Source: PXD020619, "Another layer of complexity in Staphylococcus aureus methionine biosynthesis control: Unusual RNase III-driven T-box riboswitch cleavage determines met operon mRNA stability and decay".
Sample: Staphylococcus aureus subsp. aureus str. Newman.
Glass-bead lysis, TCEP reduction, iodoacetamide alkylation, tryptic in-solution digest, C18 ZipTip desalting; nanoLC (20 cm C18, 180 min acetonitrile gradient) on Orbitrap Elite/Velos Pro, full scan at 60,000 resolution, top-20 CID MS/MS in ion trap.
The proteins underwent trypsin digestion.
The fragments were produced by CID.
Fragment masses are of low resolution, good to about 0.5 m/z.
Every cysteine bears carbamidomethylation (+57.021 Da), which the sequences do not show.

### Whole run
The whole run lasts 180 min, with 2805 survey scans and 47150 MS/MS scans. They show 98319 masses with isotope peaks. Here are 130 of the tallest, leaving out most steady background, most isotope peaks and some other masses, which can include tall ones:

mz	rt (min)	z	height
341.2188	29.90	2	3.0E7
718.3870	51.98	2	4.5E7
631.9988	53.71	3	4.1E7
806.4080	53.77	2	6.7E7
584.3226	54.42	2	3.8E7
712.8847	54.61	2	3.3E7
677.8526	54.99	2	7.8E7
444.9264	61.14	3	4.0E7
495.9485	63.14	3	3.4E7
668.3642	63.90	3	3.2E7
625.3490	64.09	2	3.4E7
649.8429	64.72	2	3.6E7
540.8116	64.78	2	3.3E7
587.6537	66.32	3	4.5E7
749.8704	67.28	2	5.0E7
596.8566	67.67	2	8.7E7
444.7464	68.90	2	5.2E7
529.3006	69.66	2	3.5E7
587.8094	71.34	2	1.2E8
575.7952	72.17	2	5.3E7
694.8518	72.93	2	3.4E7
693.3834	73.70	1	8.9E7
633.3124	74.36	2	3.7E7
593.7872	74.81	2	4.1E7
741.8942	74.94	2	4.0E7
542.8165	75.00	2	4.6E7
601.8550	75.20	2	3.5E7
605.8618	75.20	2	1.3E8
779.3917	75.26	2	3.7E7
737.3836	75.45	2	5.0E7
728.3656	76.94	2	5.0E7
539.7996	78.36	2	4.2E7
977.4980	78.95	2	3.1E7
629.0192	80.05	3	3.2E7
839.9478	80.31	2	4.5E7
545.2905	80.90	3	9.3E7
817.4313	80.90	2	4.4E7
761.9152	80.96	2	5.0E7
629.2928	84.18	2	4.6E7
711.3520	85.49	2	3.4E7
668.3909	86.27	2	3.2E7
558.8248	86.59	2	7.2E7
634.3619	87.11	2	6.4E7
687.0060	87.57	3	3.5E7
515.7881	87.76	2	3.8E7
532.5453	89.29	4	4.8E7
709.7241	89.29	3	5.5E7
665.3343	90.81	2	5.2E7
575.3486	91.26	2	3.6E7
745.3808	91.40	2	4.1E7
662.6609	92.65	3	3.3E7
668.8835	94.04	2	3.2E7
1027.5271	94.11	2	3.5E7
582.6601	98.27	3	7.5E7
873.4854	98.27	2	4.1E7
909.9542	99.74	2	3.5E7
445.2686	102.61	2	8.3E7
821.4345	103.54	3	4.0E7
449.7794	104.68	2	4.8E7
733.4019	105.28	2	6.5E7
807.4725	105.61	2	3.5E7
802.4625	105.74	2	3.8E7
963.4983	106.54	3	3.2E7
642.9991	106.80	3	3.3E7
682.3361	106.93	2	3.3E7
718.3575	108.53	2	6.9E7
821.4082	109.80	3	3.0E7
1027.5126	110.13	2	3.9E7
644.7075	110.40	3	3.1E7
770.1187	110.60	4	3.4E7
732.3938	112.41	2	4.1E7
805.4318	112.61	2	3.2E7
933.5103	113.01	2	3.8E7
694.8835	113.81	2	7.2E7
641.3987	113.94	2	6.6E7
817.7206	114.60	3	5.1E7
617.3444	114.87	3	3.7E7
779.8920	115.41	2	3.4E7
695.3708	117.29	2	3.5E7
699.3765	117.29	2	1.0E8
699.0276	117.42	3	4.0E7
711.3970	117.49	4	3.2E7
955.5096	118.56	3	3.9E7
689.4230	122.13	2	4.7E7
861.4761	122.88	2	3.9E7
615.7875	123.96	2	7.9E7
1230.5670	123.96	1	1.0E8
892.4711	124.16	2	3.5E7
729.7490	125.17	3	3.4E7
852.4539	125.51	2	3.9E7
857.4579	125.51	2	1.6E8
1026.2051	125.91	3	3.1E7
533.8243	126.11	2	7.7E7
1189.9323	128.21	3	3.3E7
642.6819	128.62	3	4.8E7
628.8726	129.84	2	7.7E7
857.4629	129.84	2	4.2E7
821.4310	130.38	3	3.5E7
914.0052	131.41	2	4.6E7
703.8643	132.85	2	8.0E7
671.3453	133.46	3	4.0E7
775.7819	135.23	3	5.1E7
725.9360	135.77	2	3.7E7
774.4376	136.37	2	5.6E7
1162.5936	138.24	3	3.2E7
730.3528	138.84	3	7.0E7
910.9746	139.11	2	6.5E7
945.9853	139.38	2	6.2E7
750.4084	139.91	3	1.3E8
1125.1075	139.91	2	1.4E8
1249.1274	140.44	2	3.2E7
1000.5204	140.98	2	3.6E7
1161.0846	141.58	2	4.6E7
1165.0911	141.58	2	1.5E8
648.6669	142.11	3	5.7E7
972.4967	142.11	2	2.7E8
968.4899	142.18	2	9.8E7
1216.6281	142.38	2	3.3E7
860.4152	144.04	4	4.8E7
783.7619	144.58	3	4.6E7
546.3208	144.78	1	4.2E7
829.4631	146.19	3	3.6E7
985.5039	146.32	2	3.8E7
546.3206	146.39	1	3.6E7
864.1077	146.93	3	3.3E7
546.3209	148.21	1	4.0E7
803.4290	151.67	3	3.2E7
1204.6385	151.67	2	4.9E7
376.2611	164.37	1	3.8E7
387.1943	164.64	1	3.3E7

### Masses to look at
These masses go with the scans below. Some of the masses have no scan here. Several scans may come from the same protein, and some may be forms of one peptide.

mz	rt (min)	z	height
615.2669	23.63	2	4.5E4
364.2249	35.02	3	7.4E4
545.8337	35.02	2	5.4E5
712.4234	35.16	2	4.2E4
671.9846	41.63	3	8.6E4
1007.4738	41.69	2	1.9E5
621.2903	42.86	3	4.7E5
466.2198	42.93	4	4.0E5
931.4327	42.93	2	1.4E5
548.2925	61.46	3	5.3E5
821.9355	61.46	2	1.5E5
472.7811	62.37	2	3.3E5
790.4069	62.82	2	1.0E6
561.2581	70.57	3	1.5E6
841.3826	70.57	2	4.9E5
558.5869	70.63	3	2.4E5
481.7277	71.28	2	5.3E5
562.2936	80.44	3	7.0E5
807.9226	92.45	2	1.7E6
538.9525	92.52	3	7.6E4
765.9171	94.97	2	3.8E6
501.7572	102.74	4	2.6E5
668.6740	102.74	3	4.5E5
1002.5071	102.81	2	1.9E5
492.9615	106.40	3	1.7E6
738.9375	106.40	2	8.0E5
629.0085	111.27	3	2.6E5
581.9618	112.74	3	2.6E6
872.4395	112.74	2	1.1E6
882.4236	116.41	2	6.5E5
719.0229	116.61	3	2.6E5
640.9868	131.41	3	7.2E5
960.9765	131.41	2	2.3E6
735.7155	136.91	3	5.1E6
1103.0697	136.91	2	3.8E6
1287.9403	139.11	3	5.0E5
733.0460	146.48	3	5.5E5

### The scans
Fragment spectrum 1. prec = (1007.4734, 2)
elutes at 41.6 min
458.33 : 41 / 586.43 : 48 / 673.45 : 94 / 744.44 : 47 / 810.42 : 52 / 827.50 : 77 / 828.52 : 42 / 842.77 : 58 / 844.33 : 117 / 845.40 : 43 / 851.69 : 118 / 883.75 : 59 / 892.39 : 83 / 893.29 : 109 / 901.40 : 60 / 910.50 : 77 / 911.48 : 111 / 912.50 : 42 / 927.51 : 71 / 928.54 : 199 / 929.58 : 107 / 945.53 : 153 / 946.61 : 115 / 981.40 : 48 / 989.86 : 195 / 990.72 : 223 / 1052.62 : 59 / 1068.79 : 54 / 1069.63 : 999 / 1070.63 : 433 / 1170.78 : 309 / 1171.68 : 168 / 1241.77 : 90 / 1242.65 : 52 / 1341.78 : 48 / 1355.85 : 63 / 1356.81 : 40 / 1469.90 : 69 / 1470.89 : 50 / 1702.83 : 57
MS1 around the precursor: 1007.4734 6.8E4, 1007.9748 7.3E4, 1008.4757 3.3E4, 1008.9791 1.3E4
Rank 1: NVVTMNNATPNNASQESSK(+8.01) (very strong, 99%)
Protein: Cell division protein SepF (sepF, A6QG89)
Annotated peaks: 458.33 [y4], 586.43 [y5], 673.45 [y6], 744.44 [y7], 1069.63 [y10], 1170.78 [y11], 1241.77 [y12], 1355.85 [y13], 1469.90 [y14], 851.69 [y16²⁺], 901.40 [y17²⁺], 844.33 [b8], 945.53 [b9], 1341.78 [b13], 1052.62 [y10-NH3], 892.39 [y17-H2O²⁺], 827.50 [b8-NH3], 927.51 [b9-H2O], 928.54 [b9-NH3], 828.52 [b8-NH3 M+1], 845.40 [b8 M+1], 929.58 [b9-NH3 M+1], 946.61 [b9 M+1], 1070.63 [y10 M+1], 1171.68 [y11 M+1], 1242.65 [y12 M+1], 1356.81 [y13 M+1], 1470.89 [y14 M+1]

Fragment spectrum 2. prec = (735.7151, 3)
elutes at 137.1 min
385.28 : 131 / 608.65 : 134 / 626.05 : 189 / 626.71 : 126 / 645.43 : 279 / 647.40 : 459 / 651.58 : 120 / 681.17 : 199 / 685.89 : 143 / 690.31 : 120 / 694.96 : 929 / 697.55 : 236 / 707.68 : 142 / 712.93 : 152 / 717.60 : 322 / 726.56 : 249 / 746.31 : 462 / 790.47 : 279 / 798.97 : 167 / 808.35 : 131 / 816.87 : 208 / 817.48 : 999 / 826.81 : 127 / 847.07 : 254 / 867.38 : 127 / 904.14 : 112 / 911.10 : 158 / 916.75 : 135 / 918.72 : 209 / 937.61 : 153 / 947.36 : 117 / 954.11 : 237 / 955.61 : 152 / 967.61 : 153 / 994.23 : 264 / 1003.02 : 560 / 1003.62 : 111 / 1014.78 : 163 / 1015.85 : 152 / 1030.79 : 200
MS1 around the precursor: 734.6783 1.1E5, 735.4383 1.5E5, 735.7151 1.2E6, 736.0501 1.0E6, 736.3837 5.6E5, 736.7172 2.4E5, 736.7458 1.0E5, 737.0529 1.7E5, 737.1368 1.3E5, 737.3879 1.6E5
Rank 1: SIALQLAEEGYNVAVNYAGSK(+8.01) (very strong, 99%)
Protein: 3-oxoacyl-[acyl-carrier-protein] reductase FabG (fabG, P0A0H9)
Annotated peaks: 647.40 [y6], 746.31 [y7], 817.48 [y8], 916.75 [y9], 1030.79 [y10], 626.05 [y12²⁺], 690.31 [y13²⁺], 790.47 [y15²⁺], 847.07 [y16²⁺], 911.10 [y17²⁺], 967.61 [y18²⁺], 1003.02 [y19²⁺], 385.28 [b4], 697.55 [b7], 955.61 [b9], 645.43 [b12²⁺], 694.96 [b13²⁺], 918.72 [b17²⁺], 954.11 [b18²⁺], 937.61 [b9-H2O]

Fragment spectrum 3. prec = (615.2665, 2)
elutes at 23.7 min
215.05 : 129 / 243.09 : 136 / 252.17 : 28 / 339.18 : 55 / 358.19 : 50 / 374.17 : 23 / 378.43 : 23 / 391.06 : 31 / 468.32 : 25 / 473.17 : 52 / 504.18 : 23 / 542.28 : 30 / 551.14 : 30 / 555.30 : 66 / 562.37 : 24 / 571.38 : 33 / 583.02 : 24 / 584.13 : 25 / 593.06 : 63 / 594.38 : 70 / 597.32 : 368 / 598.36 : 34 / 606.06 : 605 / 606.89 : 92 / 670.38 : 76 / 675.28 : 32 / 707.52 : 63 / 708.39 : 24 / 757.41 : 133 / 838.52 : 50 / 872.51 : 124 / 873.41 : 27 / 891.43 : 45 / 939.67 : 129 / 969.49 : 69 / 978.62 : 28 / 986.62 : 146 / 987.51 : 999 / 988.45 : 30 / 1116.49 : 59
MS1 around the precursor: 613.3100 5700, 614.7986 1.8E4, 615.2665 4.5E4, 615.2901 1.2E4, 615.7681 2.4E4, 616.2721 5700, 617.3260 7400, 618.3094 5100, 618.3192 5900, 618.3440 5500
Rank 1: LEDDSDSESPK(+8.01) (very strong, 99%)
Protein: Organic hydroperoxide resistance protein-like (SAV0828, Q99VH8)
Annotated peaks: 252.17 [y2], 339.18 [y3], 468.32 [y4], 555.30 [y5], 670.38 [y6], 757.41 [y7], 872.51 [y8], 987.51 [y9], 1116.49 [y10], 243.09 [b2], 358.19 [b3], 473.17 [b4], 675.28 [b6], 891.43 [b8], 969.49 [y9-H2O], 542.28 [b5-H2O], 215.05 [a2], 606.06 [precursor-H2O²⁺], 988.45 [y9 M+1]

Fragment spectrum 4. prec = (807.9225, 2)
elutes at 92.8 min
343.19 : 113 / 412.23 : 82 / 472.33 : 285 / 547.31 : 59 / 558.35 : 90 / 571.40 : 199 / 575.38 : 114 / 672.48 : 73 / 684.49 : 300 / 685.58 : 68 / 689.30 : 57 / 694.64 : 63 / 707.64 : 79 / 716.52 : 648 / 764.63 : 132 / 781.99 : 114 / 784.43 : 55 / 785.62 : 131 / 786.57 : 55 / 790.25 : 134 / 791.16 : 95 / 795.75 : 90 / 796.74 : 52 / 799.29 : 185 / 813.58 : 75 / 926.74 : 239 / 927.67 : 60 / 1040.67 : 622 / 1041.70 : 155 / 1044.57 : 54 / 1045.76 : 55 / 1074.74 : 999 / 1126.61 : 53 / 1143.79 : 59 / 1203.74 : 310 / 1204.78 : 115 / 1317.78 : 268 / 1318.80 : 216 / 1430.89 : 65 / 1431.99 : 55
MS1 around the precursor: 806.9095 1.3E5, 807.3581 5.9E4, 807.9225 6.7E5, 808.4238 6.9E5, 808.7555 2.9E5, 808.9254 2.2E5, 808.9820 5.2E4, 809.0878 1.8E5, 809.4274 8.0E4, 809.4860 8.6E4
Rank 1: SPINYNLELVESAR(+10.01) (very strong, 99%)
Protein: Cysteine--tRNA ligase (cysS, A6QEI2)
Annotated peaks: 343.19 [y3], 472.33 [y4], 571.40 [y5], 684.49 [y6], 813.58 [y7], 926.74 [y8], 1040.67 [y9], 1203.74 [y10], 1317.78 [y11], 764.63 [y13²⁺], 412.23 [b4], 575.38 [b5], 689.30 [b6], 1044.57 [b9], 1143.79 [b10], 558.35 [b5-NH3], 672.48 [b6-NH3], 784.43 [b7-H2O], 785.62 [b7-NH3], 1126.61 [b10-NH3], 547.31 [a5], 799.29 [precursor-H2O²⁺], 685.58 [y6 M+1], 786.57 [b7-NH3 M+1], 927.67 [y8 M+1], 1041.70 [y9 M+1], 1204.78 [y10 M+1], 1318.80 [y11 M+1]

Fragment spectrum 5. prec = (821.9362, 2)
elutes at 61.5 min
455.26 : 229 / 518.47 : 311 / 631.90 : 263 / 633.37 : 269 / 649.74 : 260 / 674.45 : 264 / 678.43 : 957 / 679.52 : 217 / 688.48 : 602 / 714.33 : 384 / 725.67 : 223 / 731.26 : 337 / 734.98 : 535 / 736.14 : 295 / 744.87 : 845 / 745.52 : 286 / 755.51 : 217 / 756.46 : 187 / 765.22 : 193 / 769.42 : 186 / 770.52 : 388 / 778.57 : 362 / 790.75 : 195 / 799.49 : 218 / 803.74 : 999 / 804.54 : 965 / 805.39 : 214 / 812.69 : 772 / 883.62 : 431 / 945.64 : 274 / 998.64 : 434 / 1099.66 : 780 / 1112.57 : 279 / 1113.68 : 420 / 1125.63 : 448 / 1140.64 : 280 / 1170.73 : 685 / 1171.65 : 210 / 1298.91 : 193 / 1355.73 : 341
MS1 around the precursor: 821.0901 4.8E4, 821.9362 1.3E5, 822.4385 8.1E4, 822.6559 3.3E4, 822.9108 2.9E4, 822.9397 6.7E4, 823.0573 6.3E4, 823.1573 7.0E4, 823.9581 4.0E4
Rank 1: SSIGGAATDLHDHLIK(+8.01) (very strong, 99%)
Protein: Haloacid dehalogenase-like hydrolase (NWMN_2221, A0A0H3KIF3)
Annotated peaks: 518.47 [y4], 633.37 [y5], 770.52 [y6], 883.62 [y7], 998.64 [y8], 1099.66 [y9], 1170.73 [y10], 1298.91 [y12], 1355.73 [y13], 678.43 [y13²⁺], 734.98 [y14²⁺], 778.57 [y15²⁺], 1125.63 [b12], 631.90 [b13²⁺], 688.48 [b14²⁺], 455.26 [b6-H2O], 812.69 [precursor-H2O²⁺], 1171.65 [y10 M+1]

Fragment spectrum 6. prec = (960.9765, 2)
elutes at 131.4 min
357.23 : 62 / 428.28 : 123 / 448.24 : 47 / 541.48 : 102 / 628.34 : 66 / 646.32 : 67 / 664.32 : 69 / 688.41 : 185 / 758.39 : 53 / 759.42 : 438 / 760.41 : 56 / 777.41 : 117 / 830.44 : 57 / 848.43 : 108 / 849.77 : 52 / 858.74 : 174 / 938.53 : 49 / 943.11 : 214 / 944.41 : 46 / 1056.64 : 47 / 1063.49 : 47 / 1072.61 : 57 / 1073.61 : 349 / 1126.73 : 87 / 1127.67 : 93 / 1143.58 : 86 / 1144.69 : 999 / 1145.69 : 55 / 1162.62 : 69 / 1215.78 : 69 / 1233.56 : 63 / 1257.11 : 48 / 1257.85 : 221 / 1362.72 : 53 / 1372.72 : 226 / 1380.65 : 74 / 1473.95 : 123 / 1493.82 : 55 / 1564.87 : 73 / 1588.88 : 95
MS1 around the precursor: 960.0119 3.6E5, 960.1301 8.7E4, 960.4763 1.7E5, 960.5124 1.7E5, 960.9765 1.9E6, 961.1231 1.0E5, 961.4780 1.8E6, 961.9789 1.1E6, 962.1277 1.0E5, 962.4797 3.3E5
Rank 1: FGQDTDIANTVAFLASDK(+8.01) (very strong, 99%)
Protein: 3-oxoacyl-[acyl-carrier-protein] reductase FabG (fabG, P0A0H9)
Annotated peaks: 357.23 [y3], 428.28 [y4], 541.48 [y5], 688.41 [y6], 1073.61 [y10], 1144.69 [y11], 1257.85 [y12], 1372.72 [y13], 1473.95 [y14], 1588.88 [y15], 448.24 [b4], 664.32 [b6], 777.41 [b7], 848.43 [b8], 1063.49 [b10], 1162.62 [b11], 1233.56 [b12], 1380.65 [b13], 1493.82 [b14], 1564.87 [b15], 1056.64 [y10-NH3], 1126.73 [y11-H2O], 1127.67 [y11-NH3], 646.32 [b6-H2O], 830.44 [b8-H2O], 944.41 [b9-H2O], 1362.72 [b13-H2O], 759.42 [y7 or b7-H2O], 858.74 [y8 or y16²⁺]

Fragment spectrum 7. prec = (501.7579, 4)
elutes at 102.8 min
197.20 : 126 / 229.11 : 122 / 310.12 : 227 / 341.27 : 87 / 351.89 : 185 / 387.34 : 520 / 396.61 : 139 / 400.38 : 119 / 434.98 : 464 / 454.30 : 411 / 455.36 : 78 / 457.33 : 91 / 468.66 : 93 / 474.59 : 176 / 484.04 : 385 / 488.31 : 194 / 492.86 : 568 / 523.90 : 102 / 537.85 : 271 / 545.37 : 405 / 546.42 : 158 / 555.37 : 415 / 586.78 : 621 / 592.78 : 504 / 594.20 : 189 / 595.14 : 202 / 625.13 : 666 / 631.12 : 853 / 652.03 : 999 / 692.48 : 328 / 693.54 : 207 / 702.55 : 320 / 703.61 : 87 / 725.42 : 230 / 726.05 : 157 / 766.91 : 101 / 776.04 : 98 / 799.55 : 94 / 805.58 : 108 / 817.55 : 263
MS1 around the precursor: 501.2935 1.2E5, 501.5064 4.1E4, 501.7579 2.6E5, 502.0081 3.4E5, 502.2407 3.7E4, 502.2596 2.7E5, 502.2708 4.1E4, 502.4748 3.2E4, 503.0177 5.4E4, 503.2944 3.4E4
Rank 1: IDAGEHK(+8.01)EDALDFTLWK(+8.01) (very strong, 99%)
Protein: Cysteine--tRNA ligase (cysS, A6QEI2)
Annotated peaks: 341.27 [y2], 454.30 [y3], 555.37 [y4], 702.55 [y5], 351.89 [y5²⁺], 817.55 [y6], 592.78 [y15³⁺], 631.12 [y16³⁺], 229.11 [b2], 537.85 [b10²⁺], 652.03 [b12²⁺], 434.98 [b12³⁺], 725.42 [b13²⁺], 484.04 [b13³⁺], 776.04 [b14²⁺], 799.55 [y6-H2O], 766.91 [b14-H2O²⁺], 455.36 [y3 M+1], 703.61 [y5 M+1]

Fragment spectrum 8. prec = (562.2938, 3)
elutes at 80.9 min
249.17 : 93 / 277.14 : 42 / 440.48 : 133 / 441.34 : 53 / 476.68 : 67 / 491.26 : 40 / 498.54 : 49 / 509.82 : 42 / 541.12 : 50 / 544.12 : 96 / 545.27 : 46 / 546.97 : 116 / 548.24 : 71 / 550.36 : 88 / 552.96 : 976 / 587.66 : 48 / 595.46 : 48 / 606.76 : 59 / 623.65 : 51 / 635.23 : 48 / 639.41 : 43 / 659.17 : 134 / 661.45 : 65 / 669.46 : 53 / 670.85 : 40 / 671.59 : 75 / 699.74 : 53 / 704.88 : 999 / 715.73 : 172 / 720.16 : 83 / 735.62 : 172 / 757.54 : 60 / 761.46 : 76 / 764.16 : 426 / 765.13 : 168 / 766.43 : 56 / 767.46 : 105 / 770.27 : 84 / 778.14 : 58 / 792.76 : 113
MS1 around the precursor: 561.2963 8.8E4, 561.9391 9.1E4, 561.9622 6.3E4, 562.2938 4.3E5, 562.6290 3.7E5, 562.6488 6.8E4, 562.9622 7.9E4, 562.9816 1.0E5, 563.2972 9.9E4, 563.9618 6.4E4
Rank 1: YIAAFHEDVGALNVR(+10.01) (very weak, 30%)
Protein: Cysteine--tRNA ligase (cysS, A6QEI2), if the peptide is right
Annotated peaks: 639.41 [y6], 669.46 [y12²⁺], 704.88 [y13²⁺], 761.46 [y14²⁺], 277.14 [b2], 548.24 [b5-H2O], 249.17 [a2]

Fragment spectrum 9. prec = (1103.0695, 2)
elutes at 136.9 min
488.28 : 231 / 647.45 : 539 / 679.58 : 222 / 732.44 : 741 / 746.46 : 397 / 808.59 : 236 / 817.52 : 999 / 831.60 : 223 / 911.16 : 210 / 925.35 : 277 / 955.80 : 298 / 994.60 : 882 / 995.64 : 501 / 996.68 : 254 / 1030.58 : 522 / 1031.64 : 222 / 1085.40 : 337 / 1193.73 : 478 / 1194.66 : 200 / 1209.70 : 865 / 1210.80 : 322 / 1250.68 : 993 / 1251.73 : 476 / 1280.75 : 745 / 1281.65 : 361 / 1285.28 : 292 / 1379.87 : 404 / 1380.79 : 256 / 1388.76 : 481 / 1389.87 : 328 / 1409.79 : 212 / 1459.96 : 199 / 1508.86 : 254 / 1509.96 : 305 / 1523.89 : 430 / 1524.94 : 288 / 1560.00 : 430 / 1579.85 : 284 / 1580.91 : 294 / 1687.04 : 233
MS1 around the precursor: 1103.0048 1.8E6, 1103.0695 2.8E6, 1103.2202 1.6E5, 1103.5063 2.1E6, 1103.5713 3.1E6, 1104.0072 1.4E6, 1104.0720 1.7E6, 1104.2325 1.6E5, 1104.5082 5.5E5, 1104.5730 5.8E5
The same neutral mass as scan 2, at another charge and at about the same time. Recurring here: scan 2's y6, y7, y8, y10 and y17²⁺.
Rank 1: SIALQLAEEGYNVAVNYAGSK(+8.01) (very strong, 99%)
Protein: 3-oxoacyl-[acyl-carrier-protein] reductase FabG (fabG, P0A0H9)
Annotated peaks: 647.45 [y6], 746.46 [y7], 817.52 [y8], 1030.58 [y10], 1193.73 [y11], 1250.68 [y12], 1379.87 [y13], 1508.86 [y14], 1579.85 [y15], 911.16 [y17²⁺], 1388.76 [b13], 1459.96 [b14], 679.58 [b7-H2O], 808.59 [b8-H2O], 994.60 [b10-H2O], 995.64 [b10-H2O M+1], 1031.64 [y10 M+1], 1194.66 [y11 M+1], 1251.73 [y12 M+1], 1380.79 [y13 M+1], 1389.87 [b13 M+1], 1580.91 [y15 M+1]

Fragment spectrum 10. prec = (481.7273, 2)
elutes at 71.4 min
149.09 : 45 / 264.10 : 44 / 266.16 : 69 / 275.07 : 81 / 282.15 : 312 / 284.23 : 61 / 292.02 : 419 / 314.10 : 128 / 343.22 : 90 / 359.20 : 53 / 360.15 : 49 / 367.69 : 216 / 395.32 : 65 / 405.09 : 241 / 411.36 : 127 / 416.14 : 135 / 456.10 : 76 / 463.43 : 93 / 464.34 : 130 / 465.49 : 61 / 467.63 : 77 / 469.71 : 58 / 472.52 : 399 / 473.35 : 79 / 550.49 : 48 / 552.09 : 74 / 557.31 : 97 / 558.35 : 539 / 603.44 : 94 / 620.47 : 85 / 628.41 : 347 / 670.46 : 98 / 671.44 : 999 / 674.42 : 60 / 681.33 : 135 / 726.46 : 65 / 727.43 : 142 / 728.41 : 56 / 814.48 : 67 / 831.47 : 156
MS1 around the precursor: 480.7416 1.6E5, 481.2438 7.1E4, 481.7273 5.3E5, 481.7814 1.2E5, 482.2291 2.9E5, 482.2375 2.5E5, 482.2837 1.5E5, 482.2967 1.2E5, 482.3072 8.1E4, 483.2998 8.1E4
Rank 1: MCLFEPR(+10.01) (very strong, 99%)
Protein: Cell division protein SepF (sepF, A6QG89)
Annotated peaks: 282.15 [y2], 411.36 [y3], 558.35 [y4], 671.44 [y5], 831.47 [y6], 416.14 [y6²⁺], 292.02 [b2], 405.09 [b3], 681.33 [b5], 814.48 [y6-NH3], 275.07 [b2-NH3], 264.10 [a2], 472.52 [precursor-H2O²⁺]

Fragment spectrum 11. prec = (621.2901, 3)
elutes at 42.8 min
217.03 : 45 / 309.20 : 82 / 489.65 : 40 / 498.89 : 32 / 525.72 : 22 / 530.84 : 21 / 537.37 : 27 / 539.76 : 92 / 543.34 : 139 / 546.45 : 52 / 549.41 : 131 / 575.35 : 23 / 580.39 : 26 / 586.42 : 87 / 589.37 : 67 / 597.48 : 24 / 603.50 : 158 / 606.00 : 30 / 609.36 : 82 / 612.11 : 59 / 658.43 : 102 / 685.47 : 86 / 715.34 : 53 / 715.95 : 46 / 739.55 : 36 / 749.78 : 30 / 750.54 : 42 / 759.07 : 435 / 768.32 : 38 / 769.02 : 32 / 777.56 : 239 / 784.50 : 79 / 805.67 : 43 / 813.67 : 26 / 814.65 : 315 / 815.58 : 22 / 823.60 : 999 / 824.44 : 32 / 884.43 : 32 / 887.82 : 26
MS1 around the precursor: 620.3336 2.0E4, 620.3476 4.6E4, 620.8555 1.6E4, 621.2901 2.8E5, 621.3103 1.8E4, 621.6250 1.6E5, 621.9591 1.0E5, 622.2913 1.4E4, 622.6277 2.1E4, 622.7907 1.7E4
Rank 1: SEESNSHLGHVFNDGPK(+8.01) (very strong, 99%)
Protein: Peptide methionine sulfoxide reductase MsrB (msrB, A6QGX4)
Annotated peaks: 309.20 [y3], 685.47 [y6], 784.50 [y7], 546.45 [y10²⁺], 658.43 [y12²⁺], 715.34 [y13²⁺], 759.07 [y14²⁺], 823.60 [y15²⁺], 549.41 [y15³⁺], 217.03 [b2], 884.43 [b8], 539.76 [b10²⁺], 589.37 [b11²⁺], 777.56 [b14²⁺], 814.65 [y15-H2O²⁺], 586.42 [y16-H2O³⁺]

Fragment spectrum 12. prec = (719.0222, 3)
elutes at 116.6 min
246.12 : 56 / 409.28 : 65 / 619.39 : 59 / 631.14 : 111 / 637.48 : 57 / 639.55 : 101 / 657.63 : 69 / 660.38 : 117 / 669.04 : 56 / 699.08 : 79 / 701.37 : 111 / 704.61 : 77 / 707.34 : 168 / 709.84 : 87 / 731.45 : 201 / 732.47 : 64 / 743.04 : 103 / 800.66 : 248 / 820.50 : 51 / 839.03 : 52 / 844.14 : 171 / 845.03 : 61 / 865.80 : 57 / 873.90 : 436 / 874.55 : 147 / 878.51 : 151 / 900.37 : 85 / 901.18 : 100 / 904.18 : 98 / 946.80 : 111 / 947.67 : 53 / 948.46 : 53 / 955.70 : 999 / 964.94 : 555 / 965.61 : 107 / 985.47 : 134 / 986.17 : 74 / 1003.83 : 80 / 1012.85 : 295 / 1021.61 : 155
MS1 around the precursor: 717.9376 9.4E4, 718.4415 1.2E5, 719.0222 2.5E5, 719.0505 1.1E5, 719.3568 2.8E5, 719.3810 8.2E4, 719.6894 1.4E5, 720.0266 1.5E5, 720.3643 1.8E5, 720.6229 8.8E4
Rank 1: MNYFDNK(+8.01)IDQFATYLQK(+8.01) (very strong, 99%)
Protein: Accessory gene regulator protein B (agrB, A6QIN3)
Annotated peaks: 660.38 [y5], 731.45 [y6], 878.51 [y7], 743.04 [y12²⁺], 800.66 [y13²⁺], 873.90 [y14²⁺], 955.70 [y15²⁺], 637.48 [y15³⁺], 1012.85 [y16²⁺], 246.12 [b2], 409.28 [b3], 639.55 [b10²⁺], 732.47 [y6 M+1]

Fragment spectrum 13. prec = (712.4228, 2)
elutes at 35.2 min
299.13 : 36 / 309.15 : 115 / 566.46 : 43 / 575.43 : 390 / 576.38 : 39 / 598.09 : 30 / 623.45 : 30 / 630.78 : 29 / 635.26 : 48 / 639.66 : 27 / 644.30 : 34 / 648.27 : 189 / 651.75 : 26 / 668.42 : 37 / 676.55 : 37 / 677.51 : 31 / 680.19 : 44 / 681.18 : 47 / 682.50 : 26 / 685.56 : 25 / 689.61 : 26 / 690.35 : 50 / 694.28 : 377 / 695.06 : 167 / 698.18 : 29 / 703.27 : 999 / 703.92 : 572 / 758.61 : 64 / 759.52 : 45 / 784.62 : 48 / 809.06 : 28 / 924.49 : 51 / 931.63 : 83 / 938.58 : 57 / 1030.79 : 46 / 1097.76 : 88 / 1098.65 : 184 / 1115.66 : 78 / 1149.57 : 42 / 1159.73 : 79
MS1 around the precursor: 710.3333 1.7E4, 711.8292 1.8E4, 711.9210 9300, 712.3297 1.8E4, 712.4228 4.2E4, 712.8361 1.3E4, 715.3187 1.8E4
Rank 1: QK(+8.01)EVFK(+8.01)PIEPGK(+8.01) (very strong, 99%)
Protein: Cysteine--tRNA ligase (cysS, A6QEI2)
Annotated peaks: 309.15 [y3], 648.27 [y6], 784.62 [y7], 931.63 [y8], 1030.79 [y9], 1159.73 [y10], 1115.66 [b9], 623.45 [b5-NH3], 758.61 [b6-H2O], 1097.76 [b9-H2O], 1098.65 [b9-NH3], 703.27 [precursor-H2O²⁺]

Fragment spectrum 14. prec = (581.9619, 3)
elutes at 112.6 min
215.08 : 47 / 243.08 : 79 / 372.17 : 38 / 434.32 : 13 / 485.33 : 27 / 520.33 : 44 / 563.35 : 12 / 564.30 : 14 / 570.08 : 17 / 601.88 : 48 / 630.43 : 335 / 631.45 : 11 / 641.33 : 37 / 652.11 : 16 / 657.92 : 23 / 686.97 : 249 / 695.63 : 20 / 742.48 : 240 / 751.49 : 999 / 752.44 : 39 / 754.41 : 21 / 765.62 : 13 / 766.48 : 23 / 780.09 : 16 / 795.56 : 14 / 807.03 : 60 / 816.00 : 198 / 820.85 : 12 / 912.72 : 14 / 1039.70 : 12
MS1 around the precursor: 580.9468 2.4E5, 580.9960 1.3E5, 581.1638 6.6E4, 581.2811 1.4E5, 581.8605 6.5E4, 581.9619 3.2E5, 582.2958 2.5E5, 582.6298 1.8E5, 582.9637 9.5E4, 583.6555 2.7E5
Rank 1: LEELGYGDLISHFDK(+8.01) (very strong, 99%)
Protein: Peptide methionine sulfoxide reductase MsrB (msrB, A6QGX4)
Annotated peaks: 641.33 [y5], 754.41 [y6], 520.33 [y9²⁺], 601.88 [y10²⁺], 630.43 [y11²⁺], 686.97 [y12²⁺], 751.49 [y13²⁺], 816.00 [y14²⁺], 243.08 [b2], 372.17 [b3], 485.33 [b4], 742.48 [y13-H2O²⁺], 807.03 [y14-H2O²⁺], 215.08 [a2]

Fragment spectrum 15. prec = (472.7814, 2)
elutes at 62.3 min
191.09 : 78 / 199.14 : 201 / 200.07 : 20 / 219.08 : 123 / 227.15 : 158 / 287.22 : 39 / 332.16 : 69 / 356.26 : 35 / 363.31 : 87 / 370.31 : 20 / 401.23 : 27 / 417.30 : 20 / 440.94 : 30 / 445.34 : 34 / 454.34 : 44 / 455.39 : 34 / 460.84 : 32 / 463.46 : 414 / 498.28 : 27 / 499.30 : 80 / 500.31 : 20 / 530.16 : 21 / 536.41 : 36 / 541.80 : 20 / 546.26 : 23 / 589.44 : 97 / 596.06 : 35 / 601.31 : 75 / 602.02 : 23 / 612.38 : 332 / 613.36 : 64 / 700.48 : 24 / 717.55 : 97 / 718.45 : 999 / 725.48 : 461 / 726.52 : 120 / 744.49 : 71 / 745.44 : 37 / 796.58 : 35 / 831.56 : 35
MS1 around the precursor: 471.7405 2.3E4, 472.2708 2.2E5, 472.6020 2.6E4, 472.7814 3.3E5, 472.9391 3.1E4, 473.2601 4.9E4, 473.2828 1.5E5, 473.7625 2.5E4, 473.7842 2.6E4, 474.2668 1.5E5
Rank 1: LIESLAYK(+8.01) (very weak, 30%)
Protein: RNA polymerase sigma factor (sigB, A0A0H3K9K0), if the peptide is right
Annotated peaks: 589.44 [y5], 718.45 [y6], 831.56 [y7], 227.15 [b2], 356.26 [b3], 700.48 [y6-H2O], 199.14 [a2], 463.46 [precursor-H2O²⁺]

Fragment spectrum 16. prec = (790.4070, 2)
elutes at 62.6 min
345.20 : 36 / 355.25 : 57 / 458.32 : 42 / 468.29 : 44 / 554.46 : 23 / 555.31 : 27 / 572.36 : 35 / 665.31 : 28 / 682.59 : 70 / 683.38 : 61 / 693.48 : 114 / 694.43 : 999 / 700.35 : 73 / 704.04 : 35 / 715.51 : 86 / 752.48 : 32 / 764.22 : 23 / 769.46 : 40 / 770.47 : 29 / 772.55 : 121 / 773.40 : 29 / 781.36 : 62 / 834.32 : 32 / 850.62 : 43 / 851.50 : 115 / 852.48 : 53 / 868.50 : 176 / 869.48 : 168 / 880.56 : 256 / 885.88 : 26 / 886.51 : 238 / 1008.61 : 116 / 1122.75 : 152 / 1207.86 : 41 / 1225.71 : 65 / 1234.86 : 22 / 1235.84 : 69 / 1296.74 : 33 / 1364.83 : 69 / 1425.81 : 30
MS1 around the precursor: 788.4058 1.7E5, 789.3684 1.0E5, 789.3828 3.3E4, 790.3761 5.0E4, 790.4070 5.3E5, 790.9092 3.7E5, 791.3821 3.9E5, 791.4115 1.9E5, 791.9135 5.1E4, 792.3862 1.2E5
Rank 1: SQELNQSVPEIAEK(+8.01) (very strong, 99%)
Protein: Cysteine--tRNA ligase (cysS, A6QEI2)
Annotated peaks: 355.25 [y3], 468.29 [y4], 694.43 [y6], 880.56 [y8], 1008.61 [y9], 1122.75 [y10], 1235.84 [y11], 1364.83 [y12], 345.20 [b3], 458.32 [b4], 572.36 [b5], 700.35 [b6], 886.51 [b8], 1225.71 [b11], 1296.74 [b12], 1425.81 [b13], 554.46 [b5-H2O], 555.31 [b5-NH3], 769.46 [b7-H2O], 868.50 [b8-H2O]

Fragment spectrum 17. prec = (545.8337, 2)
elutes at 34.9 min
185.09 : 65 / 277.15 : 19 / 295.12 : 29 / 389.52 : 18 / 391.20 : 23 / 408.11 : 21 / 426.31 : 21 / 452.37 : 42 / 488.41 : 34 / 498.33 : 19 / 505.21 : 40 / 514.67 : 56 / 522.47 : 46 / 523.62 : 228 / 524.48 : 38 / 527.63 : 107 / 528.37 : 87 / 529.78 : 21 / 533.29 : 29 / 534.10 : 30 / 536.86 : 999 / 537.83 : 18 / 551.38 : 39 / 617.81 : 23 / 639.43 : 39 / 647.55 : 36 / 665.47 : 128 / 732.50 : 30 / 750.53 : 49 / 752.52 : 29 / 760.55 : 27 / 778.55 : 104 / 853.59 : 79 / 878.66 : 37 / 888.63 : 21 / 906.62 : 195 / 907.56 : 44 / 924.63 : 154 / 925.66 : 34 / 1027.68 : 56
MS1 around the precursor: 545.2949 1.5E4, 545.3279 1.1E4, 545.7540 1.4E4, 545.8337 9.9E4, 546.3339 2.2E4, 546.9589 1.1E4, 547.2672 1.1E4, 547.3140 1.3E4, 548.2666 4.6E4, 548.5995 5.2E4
Rank 1: R(+10.01)ATLVNLQR(+10.01) (very strong, 99%)
Protein: Cell division protein SepF (sepF, A6QG89)
Annotated peaks: 185.09 [y1], 426.31 [y3], 639.43 [y5], 752.52 [y6], 853.59 [y7], 924.63 [y8], 452.37 [b4], 551.38 [b5], 665.47 [b6], 778.55 [b7], 906.62 [b8], 647.55 [b6-H2O], 760.55 [b7-H2O], 888.63 [b8-H2O], 750.53 [a7], 878.66 [a8], 536.86 [precursor-H2O²⁺], 925.66 [y8 M+1]

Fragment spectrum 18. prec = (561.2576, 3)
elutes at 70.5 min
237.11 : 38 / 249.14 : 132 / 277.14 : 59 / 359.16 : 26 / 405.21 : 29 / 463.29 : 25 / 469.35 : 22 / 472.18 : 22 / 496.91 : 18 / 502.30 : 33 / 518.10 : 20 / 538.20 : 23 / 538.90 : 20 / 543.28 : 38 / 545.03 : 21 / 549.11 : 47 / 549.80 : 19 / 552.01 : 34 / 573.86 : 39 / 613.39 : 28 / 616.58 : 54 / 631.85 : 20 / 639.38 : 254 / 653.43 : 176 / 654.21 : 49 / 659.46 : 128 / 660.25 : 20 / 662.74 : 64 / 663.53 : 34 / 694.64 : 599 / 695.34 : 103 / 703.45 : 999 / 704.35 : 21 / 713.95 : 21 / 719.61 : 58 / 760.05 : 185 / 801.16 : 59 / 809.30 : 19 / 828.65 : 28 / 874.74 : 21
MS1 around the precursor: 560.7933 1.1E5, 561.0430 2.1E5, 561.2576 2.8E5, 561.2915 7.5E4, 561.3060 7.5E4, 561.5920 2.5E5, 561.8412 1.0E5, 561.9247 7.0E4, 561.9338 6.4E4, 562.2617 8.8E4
Rank 1: YLQMAHEFCPYSK(+8.01) (very strong, 99%)
Protein: Organic hydroperoxide resistance protein-like (SAV0828, Q99VH8)
Annotated peaks: 502.30 [y4], 809.30 [y6], 538.20 [y8²⁺], 573.86 [y9²⁺], 703.45 [y11²⁺], 760.05 [y12²⁺], 277.14 [b2], 249.14 [a2], 639.38 [y10²⁺ or b10²⁺]

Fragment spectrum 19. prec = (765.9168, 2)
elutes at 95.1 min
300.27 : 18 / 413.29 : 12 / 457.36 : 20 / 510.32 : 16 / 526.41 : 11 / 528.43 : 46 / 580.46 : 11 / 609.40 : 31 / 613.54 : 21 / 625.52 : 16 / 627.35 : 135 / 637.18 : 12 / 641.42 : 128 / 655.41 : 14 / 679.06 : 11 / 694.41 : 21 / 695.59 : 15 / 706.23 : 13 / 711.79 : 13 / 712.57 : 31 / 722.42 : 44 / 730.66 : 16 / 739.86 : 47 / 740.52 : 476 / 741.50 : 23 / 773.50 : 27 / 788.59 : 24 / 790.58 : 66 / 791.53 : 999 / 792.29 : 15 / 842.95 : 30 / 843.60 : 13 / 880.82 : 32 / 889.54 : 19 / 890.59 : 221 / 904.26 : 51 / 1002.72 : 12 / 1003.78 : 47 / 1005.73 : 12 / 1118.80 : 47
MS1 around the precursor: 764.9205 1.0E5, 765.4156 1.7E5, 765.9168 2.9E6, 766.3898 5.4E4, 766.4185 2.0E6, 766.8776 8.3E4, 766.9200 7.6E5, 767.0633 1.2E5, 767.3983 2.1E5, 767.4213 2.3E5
Rank 1: ALDIDIVPPAQADGK(+8.01) (moderate, 70%); else AIDIDIVPPAQADGK(+8.01) (very weak, 30%)
Protein: Organic hydroperoxide resistance protein-like (SAV0828, Q99VH8)
Annotated peaks under the best match: 526.41 [y5], 694.41 [y7], 791.53 [y8], 890.59 [y9], 1003.78 [y10], 1118.80 [y11], 300.27 [b3], 528.43 [b5], 641.42 [b6], 740.52 [b7], 773.50 [y8-H2O], 722.42 [b7-H2O], 613.54 [a6], 712.57 [a7], 741.50 [b7 M+1]

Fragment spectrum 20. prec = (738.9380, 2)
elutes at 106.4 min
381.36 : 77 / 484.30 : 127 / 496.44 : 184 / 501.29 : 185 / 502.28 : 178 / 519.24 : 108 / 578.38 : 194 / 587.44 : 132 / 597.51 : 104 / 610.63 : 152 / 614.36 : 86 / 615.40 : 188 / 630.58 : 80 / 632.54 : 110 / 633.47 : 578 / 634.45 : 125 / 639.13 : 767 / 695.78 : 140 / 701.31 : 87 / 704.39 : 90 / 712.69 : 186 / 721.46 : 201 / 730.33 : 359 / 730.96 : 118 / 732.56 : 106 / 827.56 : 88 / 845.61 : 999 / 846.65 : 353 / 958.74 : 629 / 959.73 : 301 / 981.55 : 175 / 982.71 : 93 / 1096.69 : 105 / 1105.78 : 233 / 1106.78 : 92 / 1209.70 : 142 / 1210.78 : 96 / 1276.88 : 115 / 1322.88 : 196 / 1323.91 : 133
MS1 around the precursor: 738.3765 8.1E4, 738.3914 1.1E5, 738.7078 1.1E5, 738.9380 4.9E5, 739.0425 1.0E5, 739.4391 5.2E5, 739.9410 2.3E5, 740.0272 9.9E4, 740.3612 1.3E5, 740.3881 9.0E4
Rank 1: SLGNFILVHDIIK(+8.01) (very strong, 99%)
Protein: Cysteine--tRNA ligase (cysS, A6QEI2)
Annotated peaks: 381.36 [y3], 496.44 [y4], 633.47 [y5], 732.56 [y6], 845.61 [y7], 958.74 [y8], 1105.78 [y9], 610.63 [y10²⁺], 1276.88 [y11], 639.13 [y11²⁺], 695.78 [y12²⁺], 519.24 [b5], 632.54 [b6], 981.55 [b9], 1096.69 [b10], 1209.70 [b11], 1322.88 [b12], 501.29 [b5-H2O], 614.36 [b6-H2O], 615.40 [b6-NH3], 827.56 [b8-NH3 or y7-H2O], 730.33 [precursor-H2O²⁺], 634.45 [y5 M+1], 846.65 [y7 M+1], 959.73 [y8 M+1], 982.71 [b9 M+1], 1106.78 [y9 M+1], 1210.78 [b11 M+1], 1323.91 [b12 M+1]

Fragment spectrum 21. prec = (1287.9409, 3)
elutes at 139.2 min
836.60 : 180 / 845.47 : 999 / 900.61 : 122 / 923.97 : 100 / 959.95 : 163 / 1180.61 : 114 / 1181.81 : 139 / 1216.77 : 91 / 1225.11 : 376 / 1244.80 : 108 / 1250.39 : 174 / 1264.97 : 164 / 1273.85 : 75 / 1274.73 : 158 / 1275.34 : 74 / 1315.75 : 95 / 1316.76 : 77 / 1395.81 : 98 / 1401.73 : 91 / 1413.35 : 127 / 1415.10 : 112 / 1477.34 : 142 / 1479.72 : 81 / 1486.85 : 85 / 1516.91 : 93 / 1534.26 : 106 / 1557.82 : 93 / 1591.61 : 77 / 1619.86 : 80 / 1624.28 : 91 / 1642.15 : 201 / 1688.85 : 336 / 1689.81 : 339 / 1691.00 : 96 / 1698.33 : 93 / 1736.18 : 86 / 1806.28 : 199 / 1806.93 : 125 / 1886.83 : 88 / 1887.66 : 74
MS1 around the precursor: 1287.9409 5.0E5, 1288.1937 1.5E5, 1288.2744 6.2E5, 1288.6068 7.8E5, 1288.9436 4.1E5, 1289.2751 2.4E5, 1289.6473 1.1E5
Rank 1: DK(+8.01)SELTDIEYIVTQENGTEPPFMNEYWNHFAK(+8.01) (moderate, 75%)
Protein: Peptide methionine sulfoxide reductase MsrB (msrB, A6QGX4), if the peptide is right
Annotated peaks: 1216.77 [y9], 1591.61 [y12], 1688.85 [y13], 959.95 [y15²⁺], 1806.28 [y30²⁺], 1315.75 [b11], 1886.83 [b16], 1619.86 [b27²⁺], 1316.76 [b11 M+1], 1689.81 [y13 M+1], 1887.66 [b16 M+1]

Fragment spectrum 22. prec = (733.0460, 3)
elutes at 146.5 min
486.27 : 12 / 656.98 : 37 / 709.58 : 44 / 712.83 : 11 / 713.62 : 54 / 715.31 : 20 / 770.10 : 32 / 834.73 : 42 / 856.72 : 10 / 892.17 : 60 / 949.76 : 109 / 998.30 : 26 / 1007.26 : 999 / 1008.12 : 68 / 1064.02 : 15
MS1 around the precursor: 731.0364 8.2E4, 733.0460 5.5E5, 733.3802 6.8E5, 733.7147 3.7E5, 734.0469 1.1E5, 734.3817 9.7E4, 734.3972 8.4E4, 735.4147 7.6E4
Rank 1: ALDDDEIIELVDK(+8.01)SFGMLR(+10.01) (very strong, 99%)
Protein: Peptide methionine sulfoxide reductase MsrB (msrB, A6QGX4)
Annotated peaks: 486.27 [y4], 656.98 [y11²⁺], 713.62 [y12²⁺], 770.10 [y13²⁺], 834.73 [y14²⁺], 892.17 [y15²⁺], 949.76 [y16²⁺], 709.58 [y18³⁺], 1007.26 [y17²⁺ or b18²⁺]

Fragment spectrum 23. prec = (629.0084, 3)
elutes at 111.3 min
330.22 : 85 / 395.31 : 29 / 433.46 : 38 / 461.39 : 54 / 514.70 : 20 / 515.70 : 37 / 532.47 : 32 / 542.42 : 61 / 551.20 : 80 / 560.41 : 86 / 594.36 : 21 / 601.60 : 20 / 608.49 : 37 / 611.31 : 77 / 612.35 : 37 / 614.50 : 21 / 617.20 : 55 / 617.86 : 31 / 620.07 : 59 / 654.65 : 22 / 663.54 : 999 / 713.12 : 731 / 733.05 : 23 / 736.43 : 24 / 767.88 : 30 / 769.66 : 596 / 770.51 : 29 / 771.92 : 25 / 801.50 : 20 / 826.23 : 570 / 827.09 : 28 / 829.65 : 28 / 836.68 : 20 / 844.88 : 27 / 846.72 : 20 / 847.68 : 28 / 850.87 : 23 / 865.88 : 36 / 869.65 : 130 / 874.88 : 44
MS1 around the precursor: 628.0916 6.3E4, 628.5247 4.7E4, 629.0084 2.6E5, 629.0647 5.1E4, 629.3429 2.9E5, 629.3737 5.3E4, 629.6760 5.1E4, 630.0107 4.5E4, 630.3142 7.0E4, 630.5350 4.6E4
Rank 1: FSLLVPNQAALHYFEK(+8.01) (very strong, 99%)
Protein: Glyoxalase family protein (NWMN_0330, A0A0H3KE96)
Annotated peaks: 594.36 [y4], 663.54 [y11²⁺], 713.12 [y12²⁺], 769.66 [y13²⁺], 826.23 [y14²⁺], 551.20 [y14³⁺], 869.65 [y15²⁺], 461.39 [b4], 560.41 [b5], 801.50 [b14²⁺], 330.22 [b3-H2O], 542.42 [b5-H2O]

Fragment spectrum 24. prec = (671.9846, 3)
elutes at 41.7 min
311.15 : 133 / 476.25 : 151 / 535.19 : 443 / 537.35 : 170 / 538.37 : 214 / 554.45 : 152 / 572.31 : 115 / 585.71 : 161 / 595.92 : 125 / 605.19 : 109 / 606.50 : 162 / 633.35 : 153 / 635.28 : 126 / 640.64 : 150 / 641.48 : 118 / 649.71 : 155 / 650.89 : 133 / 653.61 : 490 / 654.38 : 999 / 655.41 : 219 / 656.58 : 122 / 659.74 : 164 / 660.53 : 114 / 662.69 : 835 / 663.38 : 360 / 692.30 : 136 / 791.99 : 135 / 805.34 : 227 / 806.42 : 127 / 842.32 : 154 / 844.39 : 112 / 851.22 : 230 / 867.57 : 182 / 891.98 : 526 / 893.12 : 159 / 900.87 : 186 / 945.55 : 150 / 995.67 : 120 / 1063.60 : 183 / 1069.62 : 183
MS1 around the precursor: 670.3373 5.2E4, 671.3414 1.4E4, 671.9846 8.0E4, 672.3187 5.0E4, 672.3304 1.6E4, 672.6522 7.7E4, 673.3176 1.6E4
The same neutral mass as scan 1, at another charge and at about the same time. Recurring here: that scan's b8, b9 and y10.
Rank 1: NVVTMNNATPNNASQESSK(+8.01) (moderate, 80%)
Protein: Cell division protein SepF (sepF, A6QG89), if the peptide is right
Annotated peaks: 1069.62 [y10], 535.19 [y10²⁺], 900.87 [y17²⁺], 844.39 [b8], 945.55 [b9], 891.98 [y17-H2O²⁺], 662.69 [b13-H2O²⁺]

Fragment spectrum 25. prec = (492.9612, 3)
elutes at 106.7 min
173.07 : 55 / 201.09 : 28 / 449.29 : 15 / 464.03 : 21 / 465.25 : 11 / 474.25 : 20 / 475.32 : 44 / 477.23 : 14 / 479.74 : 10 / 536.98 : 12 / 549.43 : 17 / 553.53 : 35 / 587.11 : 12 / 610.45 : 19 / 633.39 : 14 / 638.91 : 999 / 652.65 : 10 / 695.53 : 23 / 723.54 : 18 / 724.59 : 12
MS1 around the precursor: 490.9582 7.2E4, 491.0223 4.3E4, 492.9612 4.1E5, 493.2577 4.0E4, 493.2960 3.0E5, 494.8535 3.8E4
Rank 1: SLGNFILVHDIIK(+8.01) (very strong, 99%)
Protein: Cysteine--tRNA ligase (cysS, A6QEI2)
Annotated peaks: 553.53 [y9²⁺], 638.91 [y11²⁺], 695.53 [y12²⁺], 464.03 [y12³⁺], 201.09 [b2], 173.07 [a2]

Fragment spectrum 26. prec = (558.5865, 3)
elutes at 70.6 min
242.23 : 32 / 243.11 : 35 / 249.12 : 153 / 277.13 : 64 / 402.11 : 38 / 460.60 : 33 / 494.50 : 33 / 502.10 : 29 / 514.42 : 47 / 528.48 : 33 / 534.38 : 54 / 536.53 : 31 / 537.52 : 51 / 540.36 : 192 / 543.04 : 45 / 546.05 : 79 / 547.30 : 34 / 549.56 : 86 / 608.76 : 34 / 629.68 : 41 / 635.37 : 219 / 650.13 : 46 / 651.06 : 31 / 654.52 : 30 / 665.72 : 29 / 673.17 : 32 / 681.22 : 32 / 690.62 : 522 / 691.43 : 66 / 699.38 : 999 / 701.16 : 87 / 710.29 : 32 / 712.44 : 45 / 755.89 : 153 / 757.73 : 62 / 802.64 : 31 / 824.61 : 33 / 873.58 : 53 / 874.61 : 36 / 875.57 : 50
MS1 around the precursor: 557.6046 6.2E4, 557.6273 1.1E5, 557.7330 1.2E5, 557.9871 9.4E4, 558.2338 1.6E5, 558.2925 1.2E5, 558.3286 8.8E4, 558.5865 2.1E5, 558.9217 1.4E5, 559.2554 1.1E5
Compared with scan 18, this peptide measures about 8.01 Da lighter. Shared peaks include scan 18's b2. Moved by the same mass, divided by the ion's charge: scan 18's y8²⁺ to 534.38, y11²⁺ to 699.38.
Rank 1: YLQMAHEFCPYSK (very strong, 99%)
Protein: Organic hydroperoxide resistance protein-like (SAV0828, Q99VH8)
Annotated peaks: 534.38 [y8²⁺], 635.37 [y10²⁺], 699.38 [y11²⁺], 277.13 [b2], 873.58 [b7], 249.12 [a2], 874.61 [b7 M+1]

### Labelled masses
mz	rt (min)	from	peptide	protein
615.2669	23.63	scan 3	LEDDSDSESPK(+8.01)	SAV0828
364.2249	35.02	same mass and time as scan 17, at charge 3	R(+10.01)ATLVNLQR(+10.01)	sepF
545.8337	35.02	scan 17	R(+10.01)ATLVNLQR(+10.01)	sepF
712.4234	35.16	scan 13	QK(+8.01)EVFK(+8.01)PIEPGK(+8.01)	cysS
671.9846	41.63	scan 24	NVVTMNNATPNNASQESSK(+8.01) (uncertain)	sepF, if the peptide is right
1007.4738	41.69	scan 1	NVVTMNNATPNNASQESSK(+8.01)	sepF
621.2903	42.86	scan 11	SEESNSHLGHVFNDGPK(+8.01)	msrB
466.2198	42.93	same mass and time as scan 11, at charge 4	SEESNSHLGHVFNDGPK(+8.01)	msrB
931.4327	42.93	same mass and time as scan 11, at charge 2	SEESNSHLGHVFNDGPK(+8.01)	msrB
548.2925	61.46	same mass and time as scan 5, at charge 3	SSIGGAATDLHDHLIK(+8.01)	Haloacid dehalogenase-like hydrolase (A0A0H3KIF3)
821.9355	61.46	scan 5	SSIGGAATDLHDHLIK(+8.01)	Haloacid dehalogenase-like hydrolase (A0A0H3KIF3)
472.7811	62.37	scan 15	LIESLAYK(+8.01) (only a guess)	sigB, if the peptide is right
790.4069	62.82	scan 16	SQELNQSVPEIAEK(+8.01)	cysS
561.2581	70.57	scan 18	YLQMAHEFCPYSK(+8.01)	SAV0828
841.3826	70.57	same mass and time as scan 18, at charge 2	YLQMAHEFCPYSK(+8.01)	SAV0828
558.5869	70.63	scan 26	YLQMAHEFCPYSK	SAV0828
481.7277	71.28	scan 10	MCLFEPR(+10.01)	sepF
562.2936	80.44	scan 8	YIAAFHEDVGALNVR(+10.01) (only a guess)	cysS, if the peptide is right
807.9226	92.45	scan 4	SPINYNLELVESAR(+10.01)	cysS
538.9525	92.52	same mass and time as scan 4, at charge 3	SPINYNLELVESAR(+10.01)	cysS
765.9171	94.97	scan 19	ALDIDIVPPAQADGK(+8.01) (I or L uncertain)	SAV0828
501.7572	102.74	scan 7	IDAGEHK(+8.01)EDALDFTLWK(+8.01)	cysS
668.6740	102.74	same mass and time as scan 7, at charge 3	IDAGEHK(+8.01)EDALDFTLWK(+8.01)	cysS
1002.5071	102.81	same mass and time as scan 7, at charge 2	IDAGEHK(+8.01)EDALDFTLWK(+8.01)	cysS
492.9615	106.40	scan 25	SLGNFILVHDIIK(+8.01)	cysS
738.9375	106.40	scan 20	SLGNFILVHDIIK(+8.01)	cysS
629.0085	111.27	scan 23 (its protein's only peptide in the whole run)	FSLLVPNQAALHYFEK(+8.01)	Glyoxalase family protein (A0A0H3KE96) (rests on one peptide)
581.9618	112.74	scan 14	LEELGYGDLISHFDK(+8.01)	msrB
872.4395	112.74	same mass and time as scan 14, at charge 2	LEELGYGDLISHFDK(+8.01)	msrB
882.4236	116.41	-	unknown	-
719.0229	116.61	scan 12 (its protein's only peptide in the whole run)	MNYFDNK(+8.01)IDQFATYLQK(+8.01)	agrB (rests on one peptide)
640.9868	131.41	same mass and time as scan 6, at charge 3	FGQDTDIANTVAFLASDK(+8.01)	fabG
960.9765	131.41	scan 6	FGQDTDIANTVAFLASDK(+8.01)	fabG
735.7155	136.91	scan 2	SIALQLAEEGYNVAVNYAGSK(+8.01)	fabG
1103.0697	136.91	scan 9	SIALQLAEEGYNVAVNYAGSK(+8.01)	fabG
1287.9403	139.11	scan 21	DK(+8.01)SELTDIEYIVTQENGTEPPFMNEYWNHFAK(+8.01) (uncertain)	msrB, if the peptide is right
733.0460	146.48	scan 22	ALDDDEIIELVDK(+8.01)SFGMLR(+10.01)	msrB

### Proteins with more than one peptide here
- Scans 1, 10 and 17: 3 peptides of Cell division protein SepF (sepF, A6QG89). These scans cover residues 81-106 and 122-130 of its 187 residues. Scan 24 may belong here too.
- Scans 2, 6 and 9: 2 peptides of 3-oxoacyl-[acyl-carrier-protein] reductase FabG (fabG, P0A0H9). These scans cover residues 19-39 and 212-229 of its 246 residues.
- Scans 3, 18, 19 and 26: 3 peptides of Organic hydroperoxide resistance protein-like (SAV0828, Q99VH8). These scans cover residues 25-39, 81-91 and 112-124 of its 140 residues.
- Scans 4, 7, 13, 16, 20 and 25: 5 peptides of Cysteine--tRNA ligase (cysS, A6QEI2). These scans cover residues 11-22, 78-91, 168-184, 269-281 and 299-312 of its 466 residues. Scan 8 may belong here too.
- Scans 11, 14 and 22: 3 peptides of Peptide methionine sulfoxide reductase MsrB (msrB, A6QGX4). These scans cover residues 67-85, 90-106 and 128-142 of its 142 residues. Scan 21 may belong here too.